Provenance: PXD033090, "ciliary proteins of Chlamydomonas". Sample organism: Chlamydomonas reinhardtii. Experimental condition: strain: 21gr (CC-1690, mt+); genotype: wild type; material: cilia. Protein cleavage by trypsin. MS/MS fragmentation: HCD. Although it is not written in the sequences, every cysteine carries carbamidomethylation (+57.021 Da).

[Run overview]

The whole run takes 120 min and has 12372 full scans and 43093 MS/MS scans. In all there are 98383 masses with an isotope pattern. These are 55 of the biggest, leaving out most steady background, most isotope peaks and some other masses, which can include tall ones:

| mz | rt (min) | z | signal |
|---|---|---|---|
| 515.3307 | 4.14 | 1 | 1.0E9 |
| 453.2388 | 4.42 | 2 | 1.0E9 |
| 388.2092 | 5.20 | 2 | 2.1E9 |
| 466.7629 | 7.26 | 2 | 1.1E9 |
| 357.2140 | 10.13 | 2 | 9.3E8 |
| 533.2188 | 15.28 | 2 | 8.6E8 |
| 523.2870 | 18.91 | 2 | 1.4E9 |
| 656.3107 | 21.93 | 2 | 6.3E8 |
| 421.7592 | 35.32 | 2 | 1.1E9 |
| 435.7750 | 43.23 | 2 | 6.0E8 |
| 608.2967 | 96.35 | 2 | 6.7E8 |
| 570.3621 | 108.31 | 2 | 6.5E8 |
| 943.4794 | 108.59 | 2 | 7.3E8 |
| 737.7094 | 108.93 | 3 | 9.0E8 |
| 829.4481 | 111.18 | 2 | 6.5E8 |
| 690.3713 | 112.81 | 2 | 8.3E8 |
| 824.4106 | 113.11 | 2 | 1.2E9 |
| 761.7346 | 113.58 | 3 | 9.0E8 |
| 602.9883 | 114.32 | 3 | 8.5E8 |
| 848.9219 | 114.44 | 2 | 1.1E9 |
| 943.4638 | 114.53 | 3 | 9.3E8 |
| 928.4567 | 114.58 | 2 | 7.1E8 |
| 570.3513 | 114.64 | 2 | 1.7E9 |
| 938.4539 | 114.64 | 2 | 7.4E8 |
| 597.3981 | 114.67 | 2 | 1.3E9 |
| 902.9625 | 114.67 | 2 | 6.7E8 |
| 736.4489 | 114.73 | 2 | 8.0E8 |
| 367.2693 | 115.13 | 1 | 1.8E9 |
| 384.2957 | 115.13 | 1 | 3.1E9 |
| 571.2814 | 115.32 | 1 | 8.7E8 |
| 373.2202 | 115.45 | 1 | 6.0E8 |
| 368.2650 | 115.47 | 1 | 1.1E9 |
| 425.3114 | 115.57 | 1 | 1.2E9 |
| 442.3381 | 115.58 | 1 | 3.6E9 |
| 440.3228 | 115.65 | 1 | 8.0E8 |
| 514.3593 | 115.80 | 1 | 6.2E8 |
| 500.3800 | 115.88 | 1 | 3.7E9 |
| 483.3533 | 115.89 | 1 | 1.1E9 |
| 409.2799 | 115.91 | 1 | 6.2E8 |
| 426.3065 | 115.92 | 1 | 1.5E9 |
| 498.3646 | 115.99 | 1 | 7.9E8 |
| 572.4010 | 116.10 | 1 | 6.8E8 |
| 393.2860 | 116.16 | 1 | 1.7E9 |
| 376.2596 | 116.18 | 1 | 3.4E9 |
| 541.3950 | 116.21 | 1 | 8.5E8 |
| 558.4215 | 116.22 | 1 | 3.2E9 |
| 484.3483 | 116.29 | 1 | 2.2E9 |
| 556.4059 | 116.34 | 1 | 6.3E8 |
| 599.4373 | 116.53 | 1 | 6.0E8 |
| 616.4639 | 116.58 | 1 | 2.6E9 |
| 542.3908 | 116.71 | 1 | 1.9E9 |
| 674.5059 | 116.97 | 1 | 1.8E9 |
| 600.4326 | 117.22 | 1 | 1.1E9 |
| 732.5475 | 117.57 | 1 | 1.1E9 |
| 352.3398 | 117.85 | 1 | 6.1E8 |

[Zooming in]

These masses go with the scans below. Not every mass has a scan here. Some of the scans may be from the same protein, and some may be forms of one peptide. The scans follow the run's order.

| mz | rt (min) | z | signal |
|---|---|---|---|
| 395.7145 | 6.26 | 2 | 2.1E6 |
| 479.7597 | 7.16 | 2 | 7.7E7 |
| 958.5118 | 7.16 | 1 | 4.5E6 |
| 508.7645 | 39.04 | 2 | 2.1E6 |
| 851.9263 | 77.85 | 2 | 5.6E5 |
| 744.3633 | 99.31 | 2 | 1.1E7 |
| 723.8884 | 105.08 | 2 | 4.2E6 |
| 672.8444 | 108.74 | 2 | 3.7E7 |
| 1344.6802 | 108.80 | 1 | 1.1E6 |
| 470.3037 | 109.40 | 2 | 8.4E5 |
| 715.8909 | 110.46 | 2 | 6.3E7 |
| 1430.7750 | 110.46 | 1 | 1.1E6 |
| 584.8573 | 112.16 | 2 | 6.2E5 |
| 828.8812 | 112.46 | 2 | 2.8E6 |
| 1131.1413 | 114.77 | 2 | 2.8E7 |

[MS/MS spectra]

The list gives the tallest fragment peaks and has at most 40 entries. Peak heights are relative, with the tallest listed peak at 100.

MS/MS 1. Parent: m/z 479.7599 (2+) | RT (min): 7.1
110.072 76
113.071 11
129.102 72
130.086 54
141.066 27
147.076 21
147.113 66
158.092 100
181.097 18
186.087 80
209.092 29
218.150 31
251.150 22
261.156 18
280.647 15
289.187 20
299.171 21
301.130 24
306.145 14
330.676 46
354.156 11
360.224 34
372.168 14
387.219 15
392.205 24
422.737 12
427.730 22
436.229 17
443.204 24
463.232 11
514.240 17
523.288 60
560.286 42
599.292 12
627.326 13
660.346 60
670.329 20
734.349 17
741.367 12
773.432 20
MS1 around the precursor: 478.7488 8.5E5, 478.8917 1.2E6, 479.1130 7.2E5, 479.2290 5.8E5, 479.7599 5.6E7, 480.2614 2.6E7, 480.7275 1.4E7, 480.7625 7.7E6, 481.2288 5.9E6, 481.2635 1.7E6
Likeliest peptide: NALHYAAAK
ID confidence: 0.99
Runners-up: none in contention
Annotation:
110.072 76 imm(H)
113.071 11 unknown
129.102 72 y1-18
130.086 54 y1-17
141.066 27 unknown
147.076 21 unknown
147.113 66 y1
158.092 100 a2
181.097 18 unknown
186.087 80 b2
209.092 29 unknown
218.150 31 y2
251.150 22 internal LH
261.156 18 unknown
280.647 15 unknown
289.187 20 y3
299.171 21 b3
301.130 24 internal HY
306.145 14 internal YAA
330.676 46 y6^2
354.156 11 unknown
360.224 34 y4
372.168 14 internal HYA
387.219 15 y7^2
392.205 24 unknown
422.737 12 y8^2
427.730 22 unknown
436.229 17 b4
443.204 24 internal HYAA
463.232 11 unknown
514.240 17 unknown
523.288 60 y5
560.286 42 unknown
599.292 12 b5
627.326 13 unknown
660.346 60 y6
670.329 20 b6
734.349 17 unknown
741.367 12 b7
773.432 20 y7

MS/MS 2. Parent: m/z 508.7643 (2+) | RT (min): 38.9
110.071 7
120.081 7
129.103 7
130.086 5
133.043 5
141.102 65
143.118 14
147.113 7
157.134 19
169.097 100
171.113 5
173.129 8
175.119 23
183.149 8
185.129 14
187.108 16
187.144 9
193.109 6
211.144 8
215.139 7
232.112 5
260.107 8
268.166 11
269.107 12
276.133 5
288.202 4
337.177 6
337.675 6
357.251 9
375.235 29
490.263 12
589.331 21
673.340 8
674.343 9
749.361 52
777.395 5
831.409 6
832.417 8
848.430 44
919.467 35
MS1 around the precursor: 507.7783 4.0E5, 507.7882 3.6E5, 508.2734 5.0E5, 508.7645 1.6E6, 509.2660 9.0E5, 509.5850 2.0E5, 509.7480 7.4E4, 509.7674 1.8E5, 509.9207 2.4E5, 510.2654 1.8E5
Likeliest peptide: PAVCVDSLR
ID confidence: 0.99
Runners-up: none in contention
Annotation:
110.071 7 unknown
120.081 7 unknown
129.103 7 unknown
130.086 5 unknown
133.043 5 imm(C(cam))
141.102 65 a2
143.118 14 internal AV-28
147.113 7 unknown
157.134 19 unknown
169.097 100 b2
171.113 5 internal AV
173.129 8 unknown
175.119 23 y1
183.149 8 unknown
185.129 14 unknown
187.108 16 unknown
187.144 9 unknown
193.109 6 unknown
211.144 8 unknown
215.139 7 unknown
232.112 5 internal VC-28
260.107 8 internal VC
268.166 11 b3
269.107 12 unknown
276.133 5 unknown
288.202 4 y2
337.177 6 unknown
337.675 6 unknown
357.251 9 unknown
375.235 29 y3
490.263 12 y4
589.331 21 y5
673.340 8 unknown
674.343 9 unknown
749.361 52 y6
777.395 5 unknown
831.409 6 y7-17
832.417 8 unknown
848.430 44 y7
919.467 35 y8

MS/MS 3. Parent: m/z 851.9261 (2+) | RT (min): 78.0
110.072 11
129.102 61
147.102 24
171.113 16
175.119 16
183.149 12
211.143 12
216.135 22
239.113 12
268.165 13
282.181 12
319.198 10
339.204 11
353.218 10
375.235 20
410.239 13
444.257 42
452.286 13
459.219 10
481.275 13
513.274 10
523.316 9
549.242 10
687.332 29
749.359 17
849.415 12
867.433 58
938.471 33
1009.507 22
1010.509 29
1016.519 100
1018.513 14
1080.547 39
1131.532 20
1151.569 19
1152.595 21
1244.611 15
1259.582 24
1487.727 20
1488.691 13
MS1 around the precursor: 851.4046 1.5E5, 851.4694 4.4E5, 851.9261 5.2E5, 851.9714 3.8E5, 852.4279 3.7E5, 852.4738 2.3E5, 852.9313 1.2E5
Compared with scan 2, this peptide measures about 686.32 Da heavier. Shared peaks include that scan's y1, y3 and y6.
Likeliest peptide: SKGGELDPAVCVDSLR
ID confidence: 0.90
Runners-up: none in contention
Annotation:
110.072 11 unknown
129.102 61 unknown
147.102 24 unknown
171.113 16 unknown
175.119 16 y1
183.149 12 unknown
211.143 12 unknown
216.135 22 b2
239.113 12 unknown
268.165 13 internal PAV
282.181 12 unknown
319.198 10 unknown
339.204 11 unknown
353.218 10 unknown
375.235 20 y3
410.239 13 unknown
444.257 42 unknown
452.286 13 unknown
459.219 10 b5
481.275 13 unknown
513.274 10 unknown
523.316 9 unknown
549.242 10 b11-17^2
687.332 29 b7
749.359 17 y6
849.415 12 unknown
867.433 58 unknown
938.471 33 unknown
1009.507 22 unknown
1010.509 29 unknown
1016.519 100 y9
1018.513 14 unknown
1080.547 39 unknown
1131.532 20 y10
1151.569 19 unknown
1152.595 21 unknown
1244.611 15 y11
1259.582 24 unknown
1487.727 20 y14
1488.691 13 unknown
Likely interfering peptide: VALGPLAAAAPGEAGHTAK [z=2] - 171.113: b2; 319.198: y3; 513.274: y5; 867.433: y9; 938.471: y10; 1009.507: y11; 1080.547: y12

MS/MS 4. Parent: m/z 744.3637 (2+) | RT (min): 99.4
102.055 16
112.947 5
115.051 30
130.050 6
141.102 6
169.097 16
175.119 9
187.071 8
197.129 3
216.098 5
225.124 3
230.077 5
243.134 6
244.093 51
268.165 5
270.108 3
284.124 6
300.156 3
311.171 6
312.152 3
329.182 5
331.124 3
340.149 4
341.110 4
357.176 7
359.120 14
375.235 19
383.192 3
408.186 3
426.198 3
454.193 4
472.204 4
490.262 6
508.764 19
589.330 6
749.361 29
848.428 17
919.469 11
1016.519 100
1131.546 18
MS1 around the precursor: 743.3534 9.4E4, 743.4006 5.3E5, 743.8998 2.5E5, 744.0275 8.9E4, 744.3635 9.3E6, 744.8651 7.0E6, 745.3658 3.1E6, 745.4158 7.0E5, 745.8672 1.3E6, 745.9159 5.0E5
Relative to scan 3, this peptide measures about 215.12 Da lighter. The peaks in common include that scan's y1, y3, y6, y9 and y10. Shifted by that mass: scan 3's b5 to 244.093 (b3 here), b7 to 472.204 (b5 here).
Likeliest peptide: GGELDPAVCVDSLR
ID confidence: 0.99
Runners-up: none in contention
Annotation:
102.055 16 imm(E)
112.947 5 unknown
115.051 30 b2
130.050 6 unknown
141.102 6 internal PA-28
169.097 16 internal PA
175.119 9 y1
187.071 8 internal GE
197.129 3 unknown
216.098 5 a3
225.124 3 internal EL-18
230.077 5 unknown
243.134 6 internal EL
244.093 51 b3
268.165 5 internal PAV
270.108 3 unknown
284.124 6 internal DPA
300.156 3 internal GEL
311.171 6 unknown
312.152 3 unknown
329.182 5 a4
331.124 3 unknown
340.149 4 unknown
341.110 4 unknown
357.176 7 b4
359.120 14 unknown
375.235 19 y3
383.192 3 internal DPAV
408.186 3 unknown
426.198 3 unknown
454.193 4 b5-18
472.204 4 b5
490.262 6 y4
508.764 19 y9^2
589.330 6 y5
749.361 29 y6
848.428 17 y7
919.469 11 y8
1016.519 100 y9
1131.546 18 y10

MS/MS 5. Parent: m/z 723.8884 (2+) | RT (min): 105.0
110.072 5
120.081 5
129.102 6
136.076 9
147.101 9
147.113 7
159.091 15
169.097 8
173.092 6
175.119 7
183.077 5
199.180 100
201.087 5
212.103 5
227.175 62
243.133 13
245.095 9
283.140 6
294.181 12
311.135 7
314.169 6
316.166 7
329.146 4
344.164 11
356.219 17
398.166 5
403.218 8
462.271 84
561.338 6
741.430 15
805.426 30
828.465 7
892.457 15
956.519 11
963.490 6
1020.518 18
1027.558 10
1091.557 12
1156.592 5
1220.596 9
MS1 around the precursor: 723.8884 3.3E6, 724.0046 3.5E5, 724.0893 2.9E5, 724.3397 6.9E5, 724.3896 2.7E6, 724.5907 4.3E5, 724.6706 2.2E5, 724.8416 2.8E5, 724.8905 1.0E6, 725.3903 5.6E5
Likeliest peptide: LLEAGASPM[+15.9949]VPAFK
ID confidence: 0.99
Runners-up: none in contention
Annotation:
110.072 5 unknown
120.081 5 imm(F)
129.102 6 y1-18
136.076 9 unknown
147.101 9 unknown
147.113 7 y1
159.091 15 unknown
169.097 8 internal PA
173.092 6 internal EA-28
175.119 7 unknown
183.077 5 internal EA-18
199.180 100 a2
201.087 5 internal EA
212.103 5 unknown
227.175 62 b2
243.133 13 internal LE
245.095 9 internal PM[+15.9949]
283.140 6 unknown
294.181 12 y2
311.135 7 unknown
314.169 6 internal LEA
316.166 7 internal PAF
329.146 4 internal EAGA
344.164 11 internal PM[+15.9949]V
356.219 17 b3
398.166 5 unknown
403.218 8 y7^2
462.271 84 y4
561.338 6 y5
741.430 15 y7-64
805.426 30 y7
828.465 7 y8-64
892.457 15 y8
956.519 11 y10-64
963.490 6 y9
1020.518 18 y10
1027.558 10 y11-64
1091.557 12 y11
1156.592 5 y12-64
1220.596 9 y12

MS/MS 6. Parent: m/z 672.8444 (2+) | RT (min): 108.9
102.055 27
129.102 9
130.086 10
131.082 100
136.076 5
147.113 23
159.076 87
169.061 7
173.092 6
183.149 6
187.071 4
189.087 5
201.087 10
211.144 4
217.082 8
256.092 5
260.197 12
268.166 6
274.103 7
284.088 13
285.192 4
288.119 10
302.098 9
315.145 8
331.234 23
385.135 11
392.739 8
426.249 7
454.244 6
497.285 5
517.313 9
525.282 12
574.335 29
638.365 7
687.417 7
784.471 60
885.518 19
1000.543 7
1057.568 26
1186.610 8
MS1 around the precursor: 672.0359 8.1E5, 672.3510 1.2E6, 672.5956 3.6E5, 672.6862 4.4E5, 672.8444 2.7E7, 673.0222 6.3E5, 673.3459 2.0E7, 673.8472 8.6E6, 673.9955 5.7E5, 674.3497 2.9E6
Likeliest peptide: SAEGDTPLGWALK
ID confidence: 0.99
Runners-up: none in contention
Annotation:
102.055 27 imm(E)
129.102 9 y1-18
130.086 10 y1-17
131.082 100 a2
136.076 5 unknown
147.113 23 y1
159.076 87 b2
169.061 7 internal EG-18
173.092 6 internal AE-28
183.149 6 internal PL-28
187.071 4 internal EG
189.087 5 internal DT-28
201.087 10 internal AE
211.144 4 internal PL
217.082 8 internal DT
256.092 5 internal GDT-18
260.197 12 y2
268.166 6 internal PLG
274.103 7 internal GDT
284.088 13 internal EGD-18
285.192 4 unknown
288.119 10 b3
302.098 9 internal EGD
315.145 8 internal GWA
331.234 23 y3
385.135 11 unknown
392.739 8 y7^2
426.249 7 unknown
454.244 6 internal PLGW
497.285 5 unknown
517.313 9 y4
525.282 12 internal PLGWA
574.335 29 y5
638.365 7 internal PLGWAL
687.417 7 y6
784.471 60 y7
885.518 19 y8
1000.543 7 y9
1057.568 26 y10
1186.610 8 y11

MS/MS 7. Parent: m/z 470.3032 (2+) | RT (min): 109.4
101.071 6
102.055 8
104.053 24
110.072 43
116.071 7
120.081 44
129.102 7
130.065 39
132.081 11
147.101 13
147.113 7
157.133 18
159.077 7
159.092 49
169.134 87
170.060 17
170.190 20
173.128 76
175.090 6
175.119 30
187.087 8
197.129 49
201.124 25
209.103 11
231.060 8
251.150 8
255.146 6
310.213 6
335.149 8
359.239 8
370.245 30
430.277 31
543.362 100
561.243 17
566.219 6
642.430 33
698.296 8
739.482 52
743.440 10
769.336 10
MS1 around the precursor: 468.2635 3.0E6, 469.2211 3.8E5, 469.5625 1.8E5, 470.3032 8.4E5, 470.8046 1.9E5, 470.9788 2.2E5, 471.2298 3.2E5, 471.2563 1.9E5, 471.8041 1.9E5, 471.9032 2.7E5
Likeliest peptide: SLPVLAALR
ID confidence: 0.99
Runners-up: none in contention
Annotation:
101.071 6 unknown
102.055 8 unknown
104.053 24 unknown
110.072 43 unknown
116.071 7 unknown
120.081 44 unknown
129.102 7 unknown
130.065 39 unknown
132.081 11 unknown
147.101 13 unknown
147.113 7 unknown
157.133 18 unknown
159.077 7 unknown
159.092 49 unknown
169.134 87 internal PV-28
170.060 17 unknown
170.190 20 unknown
173.128 76 a2
175.090 6 unknown
175.119 30 y1
187.087 8 unknown
197.129 49 internal PV
201.124 25 b2
209.103 11 unknown
231.060 8 unknown
251.150 8 unknown
255.146 6 unknown
310.213 6 internal LPV
335.149 8 unknown
359.239 8 y3
370.245 30 y7^2
430.277 31 y4
543.362 100 y5
561.243 17 unknown
566.219 6 unknown
642.430 33 y6
698.296 8 unknown
739.482 52 y7
743.440 10 unknown
769.336 10 unknown

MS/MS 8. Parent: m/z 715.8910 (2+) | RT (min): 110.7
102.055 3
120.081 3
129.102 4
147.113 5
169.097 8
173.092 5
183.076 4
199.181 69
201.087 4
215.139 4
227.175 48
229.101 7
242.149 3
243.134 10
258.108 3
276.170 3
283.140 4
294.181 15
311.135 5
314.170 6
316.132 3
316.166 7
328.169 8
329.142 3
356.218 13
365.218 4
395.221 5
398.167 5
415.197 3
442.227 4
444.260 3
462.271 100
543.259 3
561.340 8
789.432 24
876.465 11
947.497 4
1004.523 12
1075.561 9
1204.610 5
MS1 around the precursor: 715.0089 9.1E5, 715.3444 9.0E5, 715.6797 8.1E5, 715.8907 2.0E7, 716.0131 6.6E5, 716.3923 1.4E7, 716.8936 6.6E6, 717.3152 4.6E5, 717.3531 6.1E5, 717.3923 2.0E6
Relative to scan 5, the neutral mass is about 15.99 Da lighter. Shared peaks include scan 5's b2, b3, y1, y2, y4 and y5. Shifted by that mass, divided by the ion's charge: scan 5's y7 to 789.432, y7^2 to 395.221, y8 to 876.465, y9 to 947.497, y10 to 1004.523.
Likeliest peptide: LLEAGASPMVPAFK
ID confidence: 0.99
Runners-up: none in contention
Annotation:
102.055 3 imm(E)
120.081 3 imm(F)
129.102 4 y1-18
147.113 5 y1
169.097 8 internal PA
173.092 5 internal EA-28
183.076 4 internal EA-18
199.181 69 a2
201.087 4 internal EA
215.139 4 internal LE-28
227.175 48 b2
229.101 7 internal PM
242.149 3 unknown
243.134 10 internal LE
258.108 3 internal EAG
276.170 3 y2-18
283.140 4 unknown
294.181 15 y2
311.135 5 unknown
314.170 6 internal LEA
316.132 3 internal SPM
316.166 7 internal PAF
328.169 8 internal PMV
329.142 3 unknown
356.218 13 b3
365.218 4 y3
395.221 5 y7^2
398.167 5 unknown
415.197 3 unknown
442.227 4 unknown
444.260 3 y4-18
462.271 100 y4
543.259 3 unknown
561.340 8 y5
789.432 24 y7
876.465 11 y8
947.497 4 y9
1004.523 12 y10
1075.561 9 y11
1204.610 5 y12

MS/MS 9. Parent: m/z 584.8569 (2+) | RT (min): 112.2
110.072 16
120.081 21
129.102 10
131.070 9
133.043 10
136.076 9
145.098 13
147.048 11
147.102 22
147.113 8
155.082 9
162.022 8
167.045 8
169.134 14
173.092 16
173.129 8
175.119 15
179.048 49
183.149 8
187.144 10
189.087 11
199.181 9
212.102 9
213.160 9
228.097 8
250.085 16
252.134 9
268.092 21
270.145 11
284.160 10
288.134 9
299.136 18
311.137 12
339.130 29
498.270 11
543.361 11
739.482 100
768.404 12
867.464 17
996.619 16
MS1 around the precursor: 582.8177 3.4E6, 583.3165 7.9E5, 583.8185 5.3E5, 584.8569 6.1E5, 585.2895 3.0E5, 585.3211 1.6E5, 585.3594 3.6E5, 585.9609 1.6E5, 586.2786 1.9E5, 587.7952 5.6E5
Compared with scan 7, this peptide measures about 229.11 Da heavier. The peaks in common include that scan's y1, y5 and y7.
Likeliest peptide: ATGSLPVLAALR
ID confidence: 0.85
Runners-up: none in contention
Annotation:
110.072 16 unknown
120.081 21 unknown
129.102 10 unknown
131.070 9 unknown
133.043 10 unknown
136.076 9 unknown
145.098 13 a2
147.048 11 unknown
147.102 22 unknown
147.113 8 unknown
155.082 9 b2-18
162.022 8 unknown
167.045 8 unknown
169.134 14 unknown
173.092 16 b2
173.129 8 unknown
175.119 15 y1
179.048 49 unknown
183.149 8 unknown
187.144 10 unknown
189.087 11 unknown
199.181 9 unknown
212.102 9 b3-18
213.160 9 unknown
228.097 8 unknown
250.085 16 unknown
252.134 9 unknown
268.092 21 unknown
270.145 11 unknown
284.160 10 unknown
288.134 9 unknown
299.136 18 b4-18
311.137 12 unknown
339.130 29 unknown
498.270 11 unknown
543.361 11 y5
739.482 100 y7
768.404 12 unknown
867.464 17 unknown
996.619 16 y10

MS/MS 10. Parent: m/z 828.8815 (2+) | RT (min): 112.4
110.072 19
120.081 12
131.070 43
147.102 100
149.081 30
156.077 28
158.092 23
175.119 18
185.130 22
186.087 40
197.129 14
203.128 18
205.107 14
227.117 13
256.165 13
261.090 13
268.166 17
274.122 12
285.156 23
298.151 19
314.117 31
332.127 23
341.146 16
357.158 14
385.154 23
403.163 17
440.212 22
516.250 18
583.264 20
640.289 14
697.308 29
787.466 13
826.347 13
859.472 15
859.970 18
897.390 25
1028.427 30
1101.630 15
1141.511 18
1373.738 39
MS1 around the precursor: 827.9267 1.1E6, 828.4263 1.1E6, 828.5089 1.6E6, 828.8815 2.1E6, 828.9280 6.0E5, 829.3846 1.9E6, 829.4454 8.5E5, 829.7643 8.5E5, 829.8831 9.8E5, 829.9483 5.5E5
Likeliest peptide: EMAALLMAEGGPGMAAH
ID confidence: 0.99
Runners-up: none in contention
Annotation:
110.072 19 imm(H)
120.081 12 unknown
131.070 43 unknown
147.102 100 unknown
149.081 30 unknown
156.077 28 y1
158.092 23 unknown
175.119 18 unknown
185.130 22 unknown
186.087 40 unknown
197.129 14 unknown
203.128 18 unknown
205.107 14 unknown
227.117 13 y2
256.165 13 internal AAL
261.090 13 b2
268.166 17 unknown
274.122 12 internal MAA
285.156 23 unknown
298.151 19 y3
314.117 31 b3-18
332.127 23 b3
341.146 16 internal EGGP
357.158 14 internal PGMA
385.154 23 b4-18
403.163 17 b4
440.212 22 unknown
516.250 18 b5
583.264 20 y6
640.289 14 y7
697.308 29 y8
787.466 13 unknown
826.347 13 y9
859.472 15 unknown
859.970 18 unknown
897.390 25 y10
1028.427 30 y11
1101.630 15 unknown
1141.511 18 y12
1373.738 39 unknown

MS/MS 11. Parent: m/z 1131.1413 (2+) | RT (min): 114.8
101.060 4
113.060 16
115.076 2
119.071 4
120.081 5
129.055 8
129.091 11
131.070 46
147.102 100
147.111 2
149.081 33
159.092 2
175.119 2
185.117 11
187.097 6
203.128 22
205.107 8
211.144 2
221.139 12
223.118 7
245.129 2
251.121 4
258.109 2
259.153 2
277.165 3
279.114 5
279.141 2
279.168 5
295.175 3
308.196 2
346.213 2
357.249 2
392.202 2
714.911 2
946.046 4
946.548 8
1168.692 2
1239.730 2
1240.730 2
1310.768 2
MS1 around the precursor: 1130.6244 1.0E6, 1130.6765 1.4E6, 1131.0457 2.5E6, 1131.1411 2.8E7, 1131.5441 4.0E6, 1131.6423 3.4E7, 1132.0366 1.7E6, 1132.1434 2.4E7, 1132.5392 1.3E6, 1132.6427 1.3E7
Likeliest peptide: EQIPPLCLAAATGSLPVLAALR
ID confidence: 0.90
Runners-up: none in contention
Annotation:
101.060 4 unknown
113.060 16 unknown
115.076 2 unknown
119.071 4 unknown
120.081 5 unknown
129.055 8 unknown
129.091 11 unknown
131.070 46 unknown
147.102 100 unknown
147.111 2 unknown
149.081 33 unknown
159.092 2 unknown
175.119 2 y1
185.117 11 unknown
187.097 6 unknown
203.128 22 unknown
205.107 8 unknown
211.144 2 unknown
221.139 12 unknown
223.118 7 unknown
245.129 2 unknown
251.121 4 unknown
258.109 2 b2
259.153 2 unknown
277.165 3 unknown
279.114 5 unknown
279.141 2 unknown
279.168 5 unknown
295.175 3 unknown
308.196 2 unknown
346.213 2 unknown
357.249 2 unknown
392.202 2 unknown
714.911 2 unknown
946.046 4 y19^2
946.548 8 y19^2 isotope
1168.692 2 y12
1239.730 2 y13
1240.730 2 y13 isotope
1310.768 2 y14

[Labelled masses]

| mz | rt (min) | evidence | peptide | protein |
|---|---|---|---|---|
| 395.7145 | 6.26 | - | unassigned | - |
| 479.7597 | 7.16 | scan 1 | NALHYAAAK | Flagellar associated protein (A0A2K3CXH6) |
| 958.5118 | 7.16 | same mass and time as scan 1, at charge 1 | NALHYAAAK | Flagellar associated protein (A0A2K3CXH6) |
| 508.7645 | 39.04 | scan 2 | PAVCVDSLR | Flagellar associated protein (A0A2K3CXH6) |
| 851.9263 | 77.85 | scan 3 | SKGGELDPAVCVDSLR | Flagellar associated protein (A0A2K3CXH6) |
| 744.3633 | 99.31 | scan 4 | GGELDPAVCVDSLR | Flagellar associated protein (A0A2K3CXH6) |
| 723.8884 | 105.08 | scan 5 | LLEAGASPM[+15.9949]VPAFK | Flagellar associated protein (A0A2K3CXH6) |
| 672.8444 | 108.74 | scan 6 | SAEGDTPLGWALK | Flagellar associated protein (A0A2K3CXH6) |
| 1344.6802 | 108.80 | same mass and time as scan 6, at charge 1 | SAEGDTPLGWALK | Flagellar associated protein (A0A2K3CXH6) |
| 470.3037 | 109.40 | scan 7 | SLPVLAALR | Flagellar associated protein (A0A2K3CXH6) |
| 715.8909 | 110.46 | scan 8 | LLEAGASPMVPAFK | Flagellar associated protein (A0A2K3CXH6) |
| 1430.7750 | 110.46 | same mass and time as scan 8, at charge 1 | LLEAGASPMVPAFK | Flagellar associated protein (A0A2K3CXH6) |
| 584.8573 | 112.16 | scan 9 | ATGSLPVLAALR | Flagellar associated protein (A0A2K3CXH6) |
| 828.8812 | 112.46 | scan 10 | EMAALLMAEGGPGMAAH | Flagellar associated protein (A0A2K3CXH6) |
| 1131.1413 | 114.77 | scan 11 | EQIPPLCLAAATGSLPVLAALR | Flagellar associated protein (A0A2K3CXH6) |

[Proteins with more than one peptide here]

- Scans 1, 2, 3, 4, 5, 6, 7, 8, 9, 10 and 11: 10 peptides of Flagellar associated protein (CHLRE_14g614850v5, A0A2K3CXH6). These scans cover residues 209-221, 240-291, 293-301 and 305-321 of its 2057 residues.